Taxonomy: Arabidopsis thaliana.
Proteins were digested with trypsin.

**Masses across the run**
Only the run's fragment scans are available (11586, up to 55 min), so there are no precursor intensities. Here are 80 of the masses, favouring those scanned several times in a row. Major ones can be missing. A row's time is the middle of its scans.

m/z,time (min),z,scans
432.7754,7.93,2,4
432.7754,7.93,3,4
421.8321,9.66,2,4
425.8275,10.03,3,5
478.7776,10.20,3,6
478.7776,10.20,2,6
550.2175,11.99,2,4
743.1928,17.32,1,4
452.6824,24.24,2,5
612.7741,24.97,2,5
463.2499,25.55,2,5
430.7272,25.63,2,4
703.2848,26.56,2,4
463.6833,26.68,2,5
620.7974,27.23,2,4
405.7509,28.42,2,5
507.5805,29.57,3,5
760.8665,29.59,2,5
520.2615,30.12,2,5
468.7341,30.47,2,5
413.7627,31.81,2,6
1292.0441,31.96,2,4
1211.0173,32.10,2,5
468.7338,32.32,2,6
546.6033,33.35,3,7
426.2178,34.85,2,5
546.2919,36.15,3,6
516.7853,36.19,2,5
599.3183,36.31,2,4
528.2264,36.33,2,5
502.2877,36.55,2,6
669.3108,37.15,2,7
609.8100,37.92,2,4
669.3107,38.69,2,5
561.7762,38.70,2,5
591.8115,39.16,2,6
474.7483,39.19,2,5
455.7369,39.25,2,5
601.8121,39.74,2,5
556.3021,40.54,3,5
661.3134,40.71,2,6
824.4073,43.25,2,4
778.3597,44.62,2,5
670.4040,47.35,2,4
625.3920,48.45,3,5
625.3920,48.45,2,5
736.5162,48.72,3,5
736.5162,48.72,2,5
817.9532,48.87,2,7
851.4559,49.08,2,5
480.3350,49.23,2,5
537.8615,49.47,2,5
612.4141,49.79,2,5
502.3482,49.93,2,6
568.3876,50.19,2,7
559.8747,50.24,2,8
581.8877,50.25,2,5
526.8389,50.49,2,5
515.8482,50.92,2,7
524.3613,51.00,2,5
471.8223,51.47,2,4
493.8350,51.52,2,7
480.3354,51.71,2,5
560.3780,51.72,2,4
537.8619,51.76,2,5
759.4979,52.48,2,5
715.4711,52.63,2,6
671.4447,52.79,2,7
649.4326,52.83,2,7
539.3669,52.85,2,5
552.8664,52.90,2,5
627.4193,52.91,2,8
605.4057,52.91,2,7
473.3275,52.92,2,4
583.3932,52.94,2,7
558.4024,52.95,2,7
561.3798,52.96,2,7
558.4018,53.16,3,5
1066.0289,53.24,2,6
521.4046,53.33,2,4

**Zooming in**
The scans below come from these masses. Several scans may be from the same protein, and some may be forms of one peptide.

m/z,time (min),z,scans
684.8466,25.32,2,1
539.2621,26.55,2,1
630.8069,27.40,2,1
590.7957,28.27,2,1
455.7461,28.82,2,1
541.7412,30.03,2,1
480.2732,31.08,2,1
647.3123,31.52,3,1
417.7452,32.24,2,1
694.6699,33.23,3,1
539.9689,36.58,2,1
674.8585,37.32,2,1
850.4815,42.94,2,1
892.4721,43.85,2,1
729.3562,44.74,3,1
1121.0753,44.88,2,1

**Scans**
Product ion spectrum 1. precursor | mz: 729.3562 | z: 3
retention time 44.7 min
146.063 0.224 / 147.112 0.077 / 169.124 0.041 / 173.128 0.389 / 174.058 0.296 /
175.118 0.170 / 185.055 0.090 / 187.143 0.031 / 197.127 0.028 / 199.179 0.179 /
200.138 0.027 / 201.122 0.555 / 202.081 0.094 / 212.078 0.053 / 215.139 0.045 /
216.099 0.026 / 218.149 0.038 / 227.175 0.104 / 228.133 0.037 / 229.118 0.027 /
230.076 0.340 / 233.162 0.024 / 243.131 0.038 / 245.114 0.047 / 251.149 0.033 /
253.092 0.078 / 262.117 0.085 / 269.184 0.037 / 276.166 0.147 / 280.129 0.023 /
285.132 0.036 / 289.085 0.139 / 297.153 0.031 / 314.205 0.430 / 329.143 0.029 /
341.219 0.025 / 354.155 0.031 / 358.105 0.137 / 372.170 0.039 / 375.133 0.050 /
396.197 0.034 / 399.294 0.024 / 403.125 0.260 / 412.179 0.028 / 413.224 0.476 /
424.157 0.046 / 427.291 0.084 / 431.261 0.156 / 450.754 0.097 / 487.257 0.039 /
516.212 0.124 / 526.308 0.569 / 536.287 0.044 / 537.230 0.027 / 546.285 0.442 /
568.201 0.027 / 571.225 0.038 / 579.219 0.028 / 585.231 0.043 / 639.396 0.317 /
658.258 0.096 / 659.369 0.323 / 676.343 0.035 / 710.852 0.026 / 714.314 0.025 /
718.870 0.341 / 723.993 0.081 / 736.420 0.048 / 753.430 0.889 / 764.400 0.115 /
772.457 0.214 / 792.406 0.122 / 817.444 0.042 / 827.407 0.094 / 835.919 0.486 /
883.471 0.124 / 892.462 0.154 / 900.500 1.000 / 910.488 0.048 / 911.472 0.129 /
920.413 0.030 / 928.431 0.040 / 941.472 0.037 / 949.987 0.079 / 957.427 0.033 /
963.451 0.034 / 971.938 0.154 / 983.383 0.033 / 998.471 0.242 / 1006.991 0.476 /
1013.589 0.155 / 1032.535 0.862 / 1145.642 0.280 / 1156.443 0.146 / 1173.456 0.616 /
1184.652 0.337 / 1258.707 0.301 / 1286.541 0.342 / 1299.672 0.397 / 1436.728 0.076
Identified fragments: 175.118 y1 +R, 276.166 y2 +T, 413.224 y3 +H, 526.308 y4 +L, 639.396 y5 +L, 753.430 y6 +N, 900.500 y7 +F, 450.754 y7++, 1013.589 y8 +I, 1184.652 y10 +GN, 1299.672 y11 +D, 1436.728 y12 +H, 718.870 y12++, 792.406 y13++ +F, 835.919 y14++ +S, 892.462 y15++ +L, 1006.991 y17++ +DN, 174.058 b1 +[Acetyl]-M, 289.085 b2 +D, 403.125 b3 +N, 516.212 b4 +L, 1173.456 b10, 1286.541 b11 +I, 396.197 y3-NH3, 883.471 y7-NH3, 827.407 y14-NH3++, 998.471 y17-NH3++, 585.231 b5-H2O, 1156.443 b10-NH3, 146.063 a1, 375.133 a3, 173.128 int(LS-CO), 199.179 int(LL-CO), 200.138 int(NL-CO), 201.122 int(LS), 202.081 int(DN-CO), 227.175 int(LL), 228.133 int(NL), 230.076 int(DN), 251.149 int(LH), 253.092 int(HD), 262.117 int(FN), 285.132 int(FH), 341.219 int(NLL), 424.157 int(HDGN)
Best hit: [Acetyl]-MDNLSFHDGNIFNLLHTR, probability 99%
From: Protein ALTERED SEED GERMINATION 2 (ASG2, Q94BQ3)

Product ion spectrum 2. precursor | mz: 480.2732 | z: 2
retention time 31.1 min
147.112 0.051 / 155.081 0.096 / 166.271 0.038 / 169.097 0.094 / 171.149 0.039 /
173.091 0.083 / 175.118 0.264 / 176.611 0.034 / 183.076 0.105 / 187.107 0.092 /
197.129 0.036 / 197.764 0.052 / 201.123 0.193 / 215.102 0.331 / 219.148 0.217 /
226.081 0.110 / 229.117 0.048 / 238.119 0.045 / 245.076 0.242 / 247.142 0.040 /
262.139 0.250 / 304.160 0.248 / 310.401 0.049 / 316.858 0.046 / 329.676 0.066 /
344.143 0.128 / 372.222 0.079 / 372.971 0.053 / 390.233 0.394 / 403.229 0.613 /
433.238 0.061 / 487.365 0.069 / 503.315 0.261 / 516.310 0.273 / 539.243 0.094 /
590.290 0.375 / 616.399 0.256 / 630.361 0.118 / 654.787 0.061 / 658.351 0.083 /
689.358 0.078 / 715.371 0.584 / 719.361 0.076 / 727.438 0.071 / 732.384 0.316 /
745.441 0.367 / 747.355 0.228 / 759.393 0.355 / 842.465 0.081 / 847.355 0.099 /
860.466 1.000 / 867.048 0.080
Identified fragments: 147.112 y1 +K, 262.139 y2 +D, 390.233 y3 +K, 503.315 y4 +I, 616.399 y5 +L, 745.441 y6 +E, 860.466 y7 +D, 215.102 b2 +VD, 344.143 b3 +E, 372.222 y3-H2O, 842.465 y7-H2O, 187.107 a2
Best hit: VDELIKDK, probability 99%
From: Clathrin heavy chain 2 (CHC2, Q0WLB5) (or a close relative)

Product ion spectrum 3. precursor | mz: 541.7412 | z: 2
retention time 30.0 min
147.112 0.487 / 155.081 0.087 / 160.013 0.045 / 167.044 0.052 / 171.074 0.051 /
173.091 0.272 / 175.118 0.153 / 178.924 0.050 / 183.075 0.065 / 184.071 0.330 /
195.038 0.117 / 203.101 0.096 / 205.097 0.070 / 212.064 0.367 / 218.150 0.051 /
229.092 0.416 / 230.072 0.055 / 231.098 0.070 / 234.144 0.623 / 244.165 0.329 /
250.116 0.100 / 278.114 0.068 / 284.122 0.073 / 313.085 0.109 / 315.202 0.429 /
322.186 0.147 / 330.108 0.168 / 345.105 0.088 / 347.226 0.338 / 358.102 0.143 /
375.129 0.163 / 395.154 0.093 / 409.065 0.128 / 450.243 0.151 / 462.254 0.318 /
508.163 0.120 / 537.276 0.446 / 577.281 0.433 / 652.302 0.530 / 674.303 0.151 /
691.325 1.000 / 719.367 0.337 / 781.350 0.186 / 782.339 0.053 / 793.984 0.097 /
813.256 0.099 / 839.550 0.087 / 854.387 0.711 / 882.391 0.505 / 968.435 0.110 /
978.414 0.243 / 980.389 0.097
Identified fragments: 147.112 y1 +K, 234.144 y2 +S, 347.226 y3 +L, 462.254 y4 +D, 577.281 y5 +D, 691.325 y6 +N, 854.387 y7 +Y, 968.435 y8 +N, 229.092 b2 +NN, 674.303 y6-NH3, 212.064 b2-NH3, 375.129 b3-NH3, 250.116 int(NY-CO), 278.114 int(NY), 345.105 int(NDD), 508.163 int(YNDD)
Best hit: NNYNDDLSK, probability 99%
From: Protein argonaute 5 (AGO5, Q9SJK3)

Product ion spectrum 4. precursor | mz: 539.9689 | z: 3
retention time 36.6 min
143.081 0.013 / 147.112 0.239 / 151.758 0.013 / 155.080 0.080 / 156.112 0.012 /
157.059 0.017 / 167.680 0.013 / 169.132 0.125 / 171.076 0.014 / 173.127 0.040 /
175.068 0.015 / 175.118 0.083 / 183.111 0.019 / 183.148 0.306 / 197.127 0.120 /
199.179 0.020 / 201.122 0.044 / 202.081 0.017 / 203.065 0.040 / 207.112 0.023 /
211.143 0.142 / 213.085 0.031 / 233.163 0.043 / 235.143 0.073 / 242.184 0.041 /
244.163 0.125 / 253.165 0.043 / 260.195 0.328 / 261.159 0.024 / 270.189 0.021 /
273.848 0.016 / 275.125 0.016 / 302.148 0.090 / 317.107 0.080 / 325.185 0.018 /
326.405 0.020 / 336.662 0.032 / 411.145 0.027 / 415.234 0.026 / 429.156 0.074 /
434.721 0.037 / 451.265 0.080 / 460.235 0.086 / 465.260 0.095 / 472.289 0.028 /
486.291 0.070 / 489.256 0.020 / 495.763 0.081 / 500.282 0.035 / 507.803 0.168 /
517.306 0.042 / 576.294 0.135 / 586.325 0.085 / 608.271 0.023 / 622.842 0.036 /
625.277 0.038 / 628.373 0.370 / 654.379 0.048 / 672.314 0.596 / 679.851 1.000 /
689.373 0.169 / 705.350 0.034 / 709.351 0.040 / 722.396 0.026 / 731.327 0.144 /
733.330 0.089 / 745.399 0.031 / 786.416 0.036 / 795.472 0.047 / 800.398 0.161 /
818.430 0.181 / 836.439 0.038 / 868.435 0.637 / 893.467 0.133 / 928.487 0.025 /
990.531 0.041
Identified fragments: 147.112 y1 +K, 260.195 y2 +L, 576.294 y5 +SND, 689.373 y6 +L, 836.439 y7 +F, 893.467 y8 +G, 495.763 y9++ +P, 270.189 b2 +LR, 500.282 b4 +ET, 628.373 b5 +K, 465.260 b8++ +PGF, 679.851 b12++, 242.184 y2-H2O, 818.430 y7-H2O, 253.165 b2-NH3, 302.148 int(PGF), 317.107 int(SND)
Best hit: LRETKPGFLSNDLK, probability 99%
From: Proline-rich spliceosome-associated (PSP) family protein (At4g21660, A0A1P8B4Y6)

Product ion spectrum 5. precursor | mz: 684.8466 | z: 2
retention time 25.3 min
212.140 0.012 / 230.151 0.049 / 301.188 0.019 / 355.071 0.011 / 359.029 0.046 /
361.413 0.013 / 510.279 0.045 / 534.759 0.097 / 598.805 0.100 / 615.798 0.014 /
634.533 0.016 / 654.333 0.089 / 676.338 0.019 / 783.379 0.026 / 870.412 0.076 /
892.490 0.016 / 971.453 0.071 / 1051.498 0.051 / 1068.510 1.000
Identified fragments: 510.279 y4, 654.333 y6 +GS, 783.379 y7 +E, 870.412 y8 +S, 971.453 y9 +T, 1068.510 y10 +P, 534.759 y10++, 598.805 y11++ +K, 301.188 b3 +ATK, 1051.498 y10-NH3, 676.338 prec-NH3++, 212.140 int(TK-H2O), 230.151 int(TK)
Best hit: ATKPTSEGSPHTR, probability 99%
From: Protein RDM16 (RDM16, Q9C7E7)

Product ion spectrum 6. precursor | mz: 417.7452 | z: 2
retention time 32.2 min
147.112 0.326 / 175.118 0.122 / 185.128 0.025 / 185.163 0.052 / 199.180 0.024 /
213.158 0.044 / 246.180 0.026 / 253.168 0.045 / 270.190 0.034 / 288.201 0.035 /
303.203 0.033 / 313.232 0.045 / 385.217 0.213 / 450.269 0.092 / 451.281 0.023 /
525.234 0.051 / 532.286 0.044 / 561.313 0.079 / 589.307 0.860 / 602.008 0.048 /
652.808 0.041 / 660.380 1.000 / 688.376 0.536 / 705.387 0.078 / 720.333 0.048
Identified fragments: 147.112 y1 +K, 246.180 y2 +V, 303.203 y3 +G, 450.269 y4 +F, 270.190 b2 +IR, 385.217 b3 +D, 532.286 b4 +F, 589.307 b5 +G, 688.376 b6 +V, 561.313 a5, 660.380 a6
Best hit: IRDFGVK, probability 99%
From: Amidophosphoribosyltransferase 1, chloroplastic (ASE1, Q9SI61) (or a close relative)

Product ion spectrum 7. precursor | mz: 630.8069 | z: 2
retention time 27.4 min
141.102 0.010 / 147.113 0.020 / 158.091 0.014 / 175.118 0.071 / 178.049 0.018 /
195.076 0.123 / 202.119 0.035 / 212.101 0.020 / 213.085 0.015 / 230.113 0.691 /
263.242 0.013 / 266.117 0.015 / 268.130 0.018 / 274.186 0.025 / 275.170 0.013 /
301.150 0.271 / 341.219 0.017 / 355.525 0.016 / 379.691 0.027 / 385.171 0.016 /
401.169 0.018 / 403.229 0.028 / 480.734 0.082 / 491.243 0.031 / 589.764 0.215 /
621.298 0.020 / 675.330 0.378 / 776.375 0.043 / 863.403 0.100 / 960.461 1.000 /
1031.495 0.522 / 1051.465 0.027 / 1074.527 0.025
Identified fragments: 147.113 y1 +K, 275.170 y2 +Q, 491.243 y4 +SE, 675.330 y6 +PS, 776.375 y7 +T, 863.403 y8 +S, 960.461 y9 +P, 480.734 y9++, 1031.495 y10 +A, 230.113 b2 +TQ, 301.150 b3 +A, 379.691 y7-H2O++, 212.101 b2-H2O, 213.085 b2-NH3, 202.119 a2
Best hit: TQAPSTPSSEQK, probability 99%
From: Electron carrier/iron ion-binding protein (At1g32730, A0A178WNL1)

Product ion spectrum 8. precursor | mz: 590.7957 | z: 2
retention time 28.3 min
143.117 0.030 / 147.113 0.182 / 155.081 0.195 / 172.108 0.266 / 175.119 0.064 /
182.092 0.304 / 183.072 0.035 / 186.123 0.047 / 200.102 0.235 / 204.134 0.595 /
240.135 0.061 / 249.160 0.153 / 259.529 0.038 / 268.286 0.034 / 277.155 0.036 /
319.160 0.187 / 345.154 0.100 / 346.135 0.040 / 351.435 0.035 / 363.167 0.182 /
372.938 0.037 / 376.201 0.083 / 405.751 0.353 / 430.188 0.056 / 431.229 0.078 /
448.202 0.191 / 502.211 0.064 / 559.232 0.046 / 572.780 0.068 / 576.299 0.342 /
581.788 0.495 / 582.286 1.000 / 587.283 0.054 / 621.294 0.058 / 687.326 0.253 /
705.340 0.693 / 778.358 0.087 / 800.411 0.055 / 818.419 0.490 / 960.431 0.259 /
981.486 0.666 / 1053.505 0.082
Identified fragments: 147.113 y1 +K, 204.134 y2 +G, 319.160 y3 +D, 448.202 y4 +E, 576.299 y5 +K, 705.340 y6 +E, 818.419 y7 +I, 981.486 y8 +Y, 200.102 b2 +QA, 363.167 b3 +Y, 186.123 y2-H2O, 430.188 y4-H2O, 687.326 y6-H2O, 800.411 y7-H2O, 182.092 b2-H2O, 345.154 b3-H2O, 346.135 b3-NH3, 587.283 b5-H2O, 960.431 b8-NH3, 172.108 a2, 581.788 prec-H2O++, 582.286 prec-NH3++, 249.160 int(YI-CO), 277.155 int(YI), 502.211 int(EKED)
Best hit: QAYIEKEDGK, probability 99%
From: Proline-rich spliceosome-associated (PSP) family protein (At4g21660, A0A1P8B4Y6)

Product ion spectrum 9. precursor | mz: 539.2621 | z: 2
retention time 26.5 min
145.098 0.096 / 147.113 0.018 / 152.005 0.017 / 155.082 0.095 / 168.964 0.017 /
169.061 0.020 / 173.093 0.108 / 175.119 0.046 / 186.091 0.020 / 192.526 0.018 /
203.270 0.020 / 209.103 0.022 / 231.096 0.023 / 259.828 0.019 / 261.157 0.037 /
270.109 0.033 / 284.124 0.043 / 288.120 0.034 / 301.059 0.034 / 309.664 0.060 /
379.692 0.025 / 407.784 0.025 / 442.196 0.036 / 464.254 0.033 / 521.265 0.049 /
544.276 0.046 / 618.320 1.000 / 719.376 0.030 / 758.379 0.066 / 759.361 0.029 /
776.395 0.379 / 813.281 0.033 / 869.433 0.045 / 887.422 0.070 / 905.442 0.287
Identified fragments: 175.119 y1 +R, 464.254 y4 +STT, 521.265 y5 +G, 618.320 y6 +P, 309.664 y6++, 719.376 y7 +T, 776.395 y8 +G, 905.442 y9 +E, 173.093 b2 +AT, 758.379 y8-H2O, 759.361 y8-NH3, 379.692 y8-H2O++, 887.422 y9-H2O, 155.082 b2-H2O, 284.124 b3-H2O, 442.196 b5-H2O, 145.098 a2, 231.096 int(TE), 270.109 int(TEG-H2O), 288.120 int(TEG)
Best hit: ATEGTPGSTTR, probability 99%
From: Electron carrier/iron ion-binding protein (At1g32730, A0A178WNL1)

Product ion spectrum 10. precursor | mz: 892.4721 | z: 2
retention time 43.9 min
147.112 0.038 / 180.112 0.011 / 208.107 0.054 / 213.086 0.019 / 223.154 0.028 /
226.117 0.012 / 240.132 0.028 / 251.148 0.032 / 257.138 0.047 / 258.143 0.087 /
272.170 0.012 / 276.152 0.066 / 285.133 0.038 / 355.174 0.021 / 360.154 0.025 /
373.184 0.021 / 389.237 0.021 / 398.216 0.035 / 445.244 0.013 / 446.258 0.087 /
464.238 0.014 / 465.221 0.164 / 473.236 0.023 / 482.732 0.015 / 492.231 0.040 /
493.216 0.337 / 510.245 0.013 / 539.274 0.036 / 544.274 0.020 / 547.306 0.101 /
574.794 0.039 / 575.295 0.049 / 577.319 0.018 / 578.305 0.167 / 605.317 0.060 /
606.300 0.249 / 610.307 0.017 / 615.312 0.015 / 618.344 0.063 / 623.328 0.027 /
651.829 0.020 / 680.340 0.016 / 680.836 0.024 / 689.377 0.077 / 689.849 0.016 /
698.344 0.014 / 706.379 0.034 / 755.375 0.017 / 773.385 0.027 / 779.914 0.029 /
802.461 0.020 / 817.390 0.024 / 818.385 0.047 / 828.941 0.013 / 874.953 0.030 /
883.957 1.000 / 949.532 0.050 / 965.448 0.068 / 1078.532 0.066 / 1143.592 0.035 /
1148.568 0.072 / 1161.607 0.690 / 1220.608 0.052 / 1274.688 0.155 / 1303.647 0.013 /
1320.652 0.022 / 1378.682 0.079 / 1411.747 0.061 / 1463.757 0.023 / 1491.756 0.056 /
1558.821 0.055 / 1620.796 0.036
Identified fragments: 147.112 y1 +K, 276.152 y2 +E, 389.237 y3 +I, 446.258 y4 +G, 547.306 y5 +T, 618.344 y6 +A, 689.377 y7 +A, 802.461 y8 +I, 949.532 y9 +F, 1161.607 y11 +PD, 1274.688 y12 +L, 1411.747 y13 +H, 706.379 y13++, 1558.821 y14 +F, 779.914 y14++, 226.117 b2 +QP, 373.184 b3 +F, 510.245 b4 +H, 623.328 b5 +L, 698.344 b13++, 258.143 y2-H2O, 1143.592 y11-H2O, 208.107 b2-H2O, 355.174 b3-H2O, 492.231 b4-H2O, 493.216 b4-NH3, 605.317 b5-H2O, 606.300 b5-NH3, 817.390 b7-H2O, 818.385 b7-NH3, 965.448 b8-NH3, 482.732 b8-H2O++, 1078.532 b9-NH3, 539.274 b9-H2O++, 1148.568 b10-H2O, 574.794 b10-H2O++, 1220.608 b11-NH3, 610.307 b11-H2O++, 1320.652 b12-H2O, 1378.682 b13-NH3, 689.849 b13-NH3++, 1491.756 b14-NH3, 1620.796 b15-NH3, 883.957 prec-NH3++, 213.086 int(PD), 223.154 int(HL-CO), 251.148 int(HL), 257.138 int(FH-CO), 285.133 int(FH), 360.154 int(PDF), 398.216 int(FHL), 473.236 int(LPDF), 544.274 int(PDFIA), 615.312 int(PDFIAA), 575.295 b10-H2O++ isotope
Best hit: QPFHLPDFIAATGIEK, probability 99%
From: Proline-rich spliceosome-associated (PSP) family protein (At4g21660, A0A1P8B4Y6)

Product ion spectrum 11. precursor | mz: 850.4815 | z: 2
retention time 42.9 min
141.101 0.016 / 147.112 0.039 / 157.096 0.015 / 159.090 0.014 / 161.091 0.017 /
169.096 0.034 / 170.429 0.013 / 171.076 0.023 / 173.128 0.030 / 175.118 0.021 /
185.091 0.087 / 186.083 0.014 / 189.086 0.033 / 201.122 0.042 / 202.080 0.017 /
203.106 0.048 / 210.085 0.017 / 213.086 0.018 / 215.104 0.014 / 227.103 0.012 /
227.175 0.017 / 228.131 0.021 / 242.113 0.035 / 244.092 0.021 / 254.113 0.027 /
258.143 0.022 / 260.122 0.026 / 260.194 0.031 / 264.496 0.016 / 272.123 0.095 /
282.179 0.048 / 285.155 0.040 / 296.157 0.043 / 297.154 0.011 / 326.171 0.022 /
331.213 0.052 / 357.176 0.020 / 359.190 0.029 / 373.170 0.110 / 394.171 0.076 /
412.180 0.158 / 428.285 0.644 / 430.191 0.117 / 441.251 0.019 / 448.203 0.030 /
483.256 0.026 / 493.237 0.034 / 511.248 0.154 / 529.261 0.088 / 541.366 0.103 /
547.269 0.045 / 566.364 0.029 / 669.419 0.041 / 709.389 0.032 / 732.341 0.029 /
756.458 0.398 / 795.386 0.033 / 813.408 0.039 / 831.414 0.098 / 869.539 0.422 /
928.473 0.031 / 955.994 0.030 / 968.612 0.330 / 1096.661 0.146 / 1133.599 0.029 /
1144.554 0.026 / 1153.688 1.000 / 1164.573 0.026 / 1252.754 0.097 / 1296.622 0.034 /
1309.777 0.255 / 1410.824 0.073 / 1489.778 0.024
Identified fragments: 147.112 y1 +K, 260.194 y2 +I, 428.285 y4 +PA, 541.366 y5 +L, 669.419 y6 +Q, 756.458 y7 +S, 869.539 y8 +I, 968.612 y9 +V, 1096.661 y10 +Q, 1153.688 y11 +G, 1252.754 y12 +V, 1309.777 y13 +G, 1410.824 y14 +T, 189.086 b2 +ST, 448.203 b5 +TTG, 547.269 b6 +V, 732.341 b8 +GQ, 831.414 b9 +V, 171.076 b2-H2O, 272.123 b3-H2O, 373.170 b4-H2O, 430.191 b5-H2O, 529.261 b6-H2O, 813.408 b9-H2O, 161.091 a2, 141.101 int(PA-CO), 157.096 int(GV), 169.096 int(PA), 173.128 int(IS-CO), 201.122 int(IS), 228.131 int(QV), 242.113 int(TTG-H2O), 258.143 int(TGV), 260.122 int(TTG), 282.179 int(LPA), 285.155 int(VGQ), 359.190 int(TTGV)
Best hit: STTTGVGQVISQLPAIK, probability 99%
From: a variant or close relative of Protein argonaute 5 (AGO5, Q9SJK3)

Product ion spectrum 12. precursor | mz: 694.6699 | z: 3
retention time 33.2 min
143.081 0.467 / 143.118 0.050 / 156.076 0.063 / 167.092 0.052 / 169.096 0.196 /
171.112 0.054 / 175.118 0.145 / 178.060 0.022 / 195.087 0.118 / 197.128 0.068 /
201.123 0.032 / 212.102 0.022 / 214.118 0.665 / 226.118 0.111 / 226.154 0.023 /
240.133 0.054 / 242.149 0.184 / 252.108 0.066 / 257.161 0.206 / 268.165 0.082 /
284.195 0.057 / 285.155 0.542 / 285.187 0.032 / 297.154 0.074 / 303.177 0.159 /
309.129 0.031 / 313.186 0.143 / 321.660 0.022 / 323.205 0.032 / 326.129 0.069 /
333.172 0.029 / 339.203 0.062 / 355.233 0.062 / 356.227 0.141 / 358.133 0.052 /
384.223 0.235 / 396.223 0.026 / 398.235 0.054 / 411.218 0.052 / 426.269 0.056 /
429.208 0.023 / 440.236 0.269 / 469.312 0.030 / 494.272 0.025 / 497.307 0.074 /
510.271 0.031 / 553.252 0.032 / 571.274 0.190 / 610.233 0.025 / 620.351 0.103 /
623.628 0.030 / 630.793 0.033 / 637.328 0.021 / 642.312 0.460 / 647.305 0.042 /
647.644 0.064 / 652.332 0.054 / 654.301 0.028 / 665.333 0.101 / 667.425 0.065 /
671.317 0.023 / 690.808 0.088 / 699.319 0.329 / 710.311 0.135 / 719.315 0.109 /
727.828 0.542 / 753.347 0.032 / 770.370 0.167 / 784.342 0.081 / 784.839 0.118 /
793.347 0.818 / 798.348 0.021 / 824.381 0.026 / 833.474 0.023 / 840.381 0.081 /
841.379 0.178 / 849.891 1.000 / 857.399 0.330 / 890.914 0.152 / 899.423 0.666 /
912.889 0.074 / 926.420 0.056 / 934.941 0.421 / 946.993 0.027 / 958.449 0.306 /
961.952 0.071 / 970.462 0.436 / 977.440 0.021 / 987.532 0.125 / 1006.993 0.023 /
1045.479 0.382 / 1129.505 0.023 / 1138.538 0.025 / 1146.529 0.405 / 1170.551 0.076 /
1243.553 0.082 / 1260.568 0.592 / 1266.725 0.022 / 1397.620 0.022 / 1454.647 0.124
Identified fragments: 175.118 y1 +R, 303.177 y2 +Q, 440.236 y3 +H, 571.274 y4 +M, 642.312 y5 +A, 321.660 y5++, 770.370 y6 +Q, 857.399 y7 +S, 429.208 y7++, 958.449 y8 +T, 1045.479 y9 +S, 1146.529 y10 +T, 1260.568 y11 +N, 630.793 y11++, 1397.620 y12 +H, 699.319 y12++, 1454.647 y13 +G, 727.828 y13++, 793.347 y14++ +M, 849.891 y15++ +L, 899.423 y16++ +V, 934.941 y17++ +A, 623.628 y17+++, 970.462 y18++ +A, 143.081 b2 +AA, 214.118 b3 +A, 285.155 b4 +A, 384.223 b5 +V, 497.307 b6 +L, 753.347 y6-NH3, 840.381 y7-NH3, 1129.505 y10-NH3, 1243.553 y11-NH3, 690.808 y12-NH3++, 719.315 y13-NH3++, 784.342 y14-H2O++, 784.839 y14-NH3++, 841.379 y15-NH3++, 890.914 y16-NH3++, 961.952 y18-NH3++, 257.161 a4, 356.227 a5, 469.312 a6, 143.118 int(AV-CO), 167.092 int(GH-CO), 171.112 int(AV), 195.087 int(GH), 242.149 int(AAV), 252.108 int(HN), 284.195 int(AVL), 309.129 int(GHN), 313.186 int(AAAV), 326.129 int(MGH), 355.233 int(AAVL)
Best hit: AAAAVLMGHNTSTSQAMHQR, probability 99%
From: AT-hook motif nuclear-localized protein 13 (AHL13, Q940I0)

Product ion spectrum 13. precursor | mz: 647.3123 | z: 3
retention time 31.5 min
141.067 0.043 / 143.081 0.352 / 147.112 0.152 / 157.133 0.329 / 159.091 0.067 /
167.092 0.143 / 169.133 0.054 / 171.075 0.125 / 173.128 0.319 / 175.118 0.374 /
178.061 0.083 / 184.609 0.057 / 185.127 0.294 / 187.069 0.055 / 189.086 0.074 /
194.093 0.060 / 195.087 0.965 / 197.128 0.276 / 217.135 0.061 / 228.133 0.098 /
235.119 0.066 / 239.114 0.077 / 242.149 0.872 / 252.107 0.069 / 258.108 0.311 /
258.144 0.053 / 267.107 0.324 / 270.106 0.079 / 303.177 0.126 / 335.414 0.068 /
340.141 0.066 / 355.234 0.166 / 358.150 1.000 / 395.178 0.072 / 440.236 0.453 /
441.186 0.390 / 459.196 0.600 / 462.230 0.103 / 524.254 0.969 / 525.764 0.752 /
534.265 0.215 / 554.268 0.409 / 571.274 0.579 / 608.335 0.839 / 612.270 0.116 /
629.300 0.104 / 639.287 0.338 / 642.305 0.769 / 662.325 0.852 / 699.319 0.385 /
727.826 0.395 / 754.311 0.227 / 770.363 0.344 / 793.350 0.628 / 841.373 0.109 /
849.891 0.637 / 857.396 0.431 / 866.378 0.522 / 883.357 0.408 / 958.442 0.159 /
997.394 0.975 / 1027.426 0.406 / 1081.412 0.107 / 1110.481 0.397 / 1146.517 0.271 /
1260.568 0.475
Relative to scan 12, this peptide measures about 142.07 Da lighter. The peaks in common include scan 12's y7, y8, y10, y11, y12++, y13++, y14++ and y15++. Moved by the same mass: that scan's b5 to 242.149 (b3 here), b6 to 355.234 (b4 here).
Identified fragments: 175.118 y1 +R, 303.177 y2 +Q, 440.236 y3 +H, 571.274 y4 +M, 642.305 y5 +A, 770.363 y6 +Q, 857.396 y7 +S, 958.442 y8 +T, 1146.517 y10 +TS, 1260.568 y11 +N, 699.319 y12++ +H, 727.826 y13++ +G, 793.350 y14++ +M, 849.891 y15++ +L, 143.081 b2 +AA, 242.149 b3 +V, 355.234 b4 +L, 841.373 y15-NH3++, 340.141 int(AMH)
Best hit: AAVLMGHNTSTSQAMHQR, probability 99%
From: AT-hook motif nuclear-localized protein 13 (AHL13, Q940I0)

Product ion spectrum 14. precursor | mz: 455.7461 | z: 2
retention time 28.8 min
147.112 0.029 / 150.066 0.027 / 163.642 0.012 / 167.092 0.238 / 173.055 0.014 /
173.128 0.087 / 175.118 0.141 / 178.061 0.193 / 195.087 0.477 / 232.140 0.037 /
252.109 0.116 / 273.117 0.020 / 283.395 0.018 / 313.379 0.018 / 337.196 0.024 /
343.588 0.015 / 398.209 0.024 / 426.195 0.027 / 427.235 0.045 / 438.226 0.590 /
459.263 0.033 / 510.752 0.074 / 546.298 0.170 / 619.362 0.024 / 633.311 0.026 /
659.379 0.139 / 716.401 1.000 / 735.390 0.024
Identified fragments: 175.118 y1 +R, 459.263 y4 +ANV, 546.298 y5 +S, 659.379 y6 +L, 716.401 y7 +G, 427.235 y8++ +H, 195.087 b2 +GH, 252.109 b3 +G, 167.092 a2, 273.117 int(SAN)
Best hit: GHGLSANVR, probability 99%
From: Pentatricopeptide repeat-containing protein At3g02490, mitochondrial (C24_LOCUS22266, A0A5S9Y4W8)

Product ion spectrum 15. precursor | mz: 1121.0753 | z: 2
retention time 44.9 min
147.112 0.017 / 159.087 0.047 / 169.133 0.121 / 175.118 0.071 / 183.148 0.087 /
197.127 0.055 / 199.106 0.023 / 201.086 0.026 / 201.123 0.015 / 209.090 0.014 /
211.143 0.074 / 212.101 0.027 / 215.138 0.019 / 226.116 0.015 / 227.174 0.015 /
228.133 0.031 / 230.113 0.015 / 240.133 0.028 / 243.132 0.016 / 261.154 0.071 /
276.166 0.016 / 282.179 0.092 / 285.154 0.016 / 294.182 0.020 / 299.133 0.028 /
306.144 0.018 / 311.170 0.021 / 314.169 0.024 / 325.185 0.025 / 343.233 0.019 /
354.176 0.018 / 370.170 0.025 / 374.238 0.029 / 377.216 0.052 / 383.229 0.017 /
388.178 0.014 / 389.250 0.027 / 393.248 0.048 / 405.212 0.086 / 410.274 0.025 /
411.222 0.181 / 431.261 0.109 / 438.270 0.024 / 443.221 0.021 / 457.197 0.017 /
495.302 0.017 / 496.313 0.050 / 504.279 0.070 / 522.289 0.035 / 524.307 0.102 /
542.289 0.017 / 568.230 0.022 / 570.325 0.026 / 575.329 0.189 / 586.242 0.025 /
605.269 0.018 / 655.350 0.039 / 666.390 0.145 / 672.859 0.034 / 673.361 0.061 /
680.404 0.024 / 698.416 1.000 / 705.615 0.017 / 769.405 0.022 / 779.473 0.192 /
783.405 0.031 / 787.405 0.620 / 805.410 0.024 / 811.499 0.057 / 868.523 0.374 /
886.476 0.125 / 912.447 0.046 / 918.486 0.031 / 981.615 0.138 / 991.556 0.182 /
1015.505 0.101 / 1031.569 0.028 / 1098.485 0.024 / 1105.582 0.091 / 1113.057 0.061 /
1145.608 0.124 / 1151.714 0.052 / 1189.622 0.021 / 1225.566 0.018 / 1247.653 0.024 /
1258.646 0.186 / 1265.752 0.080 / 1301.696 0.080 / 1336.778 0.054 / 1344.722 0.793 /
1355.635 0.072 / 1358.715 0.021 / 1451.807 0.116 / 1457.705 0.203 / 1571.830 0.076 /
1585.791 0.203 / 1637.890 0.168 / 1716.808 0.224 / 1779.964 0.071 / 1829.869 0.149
Identified fragments: 147.112 y1 +K, 261.154 y3 +GG, 374.238 y4 +L, 431.261 y5 +G, 698.416 y8 +PGL, 811.499 y9 +L, 868.523 y10 +G, 981.615 y11 +I, 1151.714 y13 +GL, 1265.752 y14 +N, 1336.778 y15 +A, 1451.807 y16 +D, 1637.890 y17 +W, 230.113 b3 +TGA, 388.178 b5 +SA, 918.486 y19-H2O++, 212.101 b3-H2O, 299.133 b4-H2O, 370.170 b5-H2O, 457.197 b6-H2O, 586.242 b7-H2O, 1355.635 b14-H2O, 228.133 int(GLG), 285.154 int(NGL), 325.185 int(GLPG), 438.270 int(PGLGL)
Best hit: TGASASEWDANGLIGLPGLGLGGK, probability 99%
From: Pumilio homolog 1 (APUM1, Q9ZW07)

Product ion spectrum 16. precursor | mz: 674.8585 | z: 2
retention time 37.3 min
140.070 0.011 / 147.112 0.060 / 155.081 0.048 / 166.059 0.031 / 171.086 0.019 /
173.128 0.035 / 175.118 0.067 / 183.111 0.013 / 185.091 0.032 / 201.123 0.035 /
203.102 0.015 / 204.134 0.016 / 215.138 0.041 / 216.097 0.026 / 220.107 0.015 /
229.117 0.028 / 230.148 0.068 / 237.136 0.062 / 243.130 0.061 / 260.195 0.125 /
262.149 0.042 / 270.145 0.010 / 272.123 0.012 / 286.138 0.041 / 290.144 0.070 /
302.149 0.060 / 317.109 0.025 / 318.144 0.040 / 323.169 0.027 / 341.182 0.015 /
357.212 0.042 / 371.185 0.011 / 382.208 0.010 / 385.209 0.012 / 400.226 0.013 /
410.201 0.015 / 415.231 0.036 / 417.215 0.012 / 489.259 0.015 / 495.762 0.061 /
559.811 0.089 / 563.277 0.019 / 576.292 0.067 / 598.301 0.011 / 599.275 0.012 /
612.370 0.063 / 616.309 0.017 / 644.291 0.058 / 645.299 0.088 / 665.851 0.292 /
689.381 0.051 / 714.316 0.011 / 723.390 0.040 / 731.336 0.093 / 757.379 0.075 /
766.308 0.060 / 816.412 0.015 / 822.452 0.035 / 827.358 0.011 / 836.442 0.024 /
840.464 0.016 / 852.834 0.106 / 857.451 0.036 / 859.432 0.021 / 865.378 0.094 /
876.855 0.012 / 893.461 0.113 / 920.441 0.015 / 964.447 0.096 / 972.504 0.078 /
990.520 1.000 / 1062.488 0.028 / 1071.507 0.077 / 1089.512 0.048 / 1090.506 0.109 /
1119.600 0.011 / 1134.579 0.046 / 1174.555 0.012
Against scan 4, the neutral mass is about 269.18 Da lighter. Shared peaks include scan 4's y1, y2, y5, y6, y7, y8 and y9++.
Identified fragments: 147.112 y1 +K, 260.195 y2 +L, 489.259 y4 +ND, 576.292 y5 +S, 689.381 y6 +L, 836.442 y7 +F, 893.461 y8 +G, 990.520 y9 +P, 495.762 y9++, 559.811 y10++ +K, 1089.512 b10, 357.212 y3-H2O, 972.504 y9-H2O, 341.182 b3-H2O, 1071.507 b10-H2O, 203.102 a2, 665.851 prec-H2O++, 155.081 int(PG), 173.128 int(LS-CO), 183.111 int(LS-H2O), 201.123 int(LS), 229.117 int(DL), 230.148 int(TK), 302.149 int(PGF), 317.109 int(SND), 415.231 int(PGFL)
Best hit: ETKPGFLSNDLK, probability 99%
From: Proline-rich spliceosome-associated (PSP) family protein (At4g21660, A0A1P8B4Y6)

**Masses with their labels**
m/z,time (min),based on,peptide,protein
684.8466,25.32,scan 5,ATKPTSEGSPHTR,RDM16
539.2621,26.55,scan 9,ATEGTPGSTTR,Electron carrier/iron ion-binding protein (A0A178WNL1)
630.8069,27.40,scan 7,TQAPSTPSSEQK,Electron carrier/iron ion-binding protein (A0A178WNL1)
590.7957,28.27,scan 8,QAYIEKEDGK,Proline-rich spliceosome-associated (PSP) family protein (A0A1P8B4Y6)
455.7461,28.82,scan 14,GHGLSANVR,"Pentatricopeptide repeat-containing protein At3g02490, mitochondrial (A0A5S9Y4W8)"
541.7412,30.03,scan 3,NNYNDDLSK,AGO5
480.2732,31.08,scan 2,VDELIKDK,CHC2 (or a close relative)
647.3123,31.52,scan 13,AAVLMGHNTSTSQAMHQR,AHL13
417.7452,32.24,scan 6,IRDFGVK,ASE1 (or a close relative)
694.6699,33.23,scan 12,AAAAVLMGHNTSTSQAMHQR,AHL13
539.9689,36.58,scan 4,LRETKPGFLSNDLK,Proline-rich spliceosome-associated (PSP) family protein (A0A1P8B4Y6)
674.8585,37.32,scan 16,ETKPGFLSNDLK,Proline-rich spliceosome-associated (PSP) family protein (A0A1P8B4Y6)
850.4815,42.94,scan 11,STTTGVGQVISQLPAIK,a variant or close relative of AGO5
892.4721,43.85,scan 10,QPFHLPDFIAATGIEK,Proline-rich spliceosome-associated (PSP) family protein (A0A1P8B4Y6)
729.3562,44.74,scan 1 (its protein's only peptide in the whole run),[Acetyl]-MDNLSFHDGNIFNLLHTR,ASG2 (rests on one peptide)
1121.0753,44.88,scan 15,TGASASEWDANGLIGLPGLGLGGK,APUM1

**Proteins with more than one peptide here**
- Scans 3 and 11: 2 peptides of Protein argonaute 5 (AGO5, Q9SJK3) or of its close relatives.
- Scans 4, 8, 10 and 16: 4 peptides of Proline-rich spliceosome-associated (PSP) family protein (At4g21660, A0A1P8B4Y6). These scans cover residues 317-332, 335-344 and 398-411 of its 678 residues.
- Scans 7 and 9: 2 peptides of Electron carrier/iron ion-binding protein (At1g32730, A0A178WNL1). These scans cover residues 73-95 of its 327 residues.
- Scans 12 and 13: 2 peptides of AT-hook motif nuclear-localized protein 13 (AHL13, Q940I0). These scans cover residues 51-70 of its 439 residues.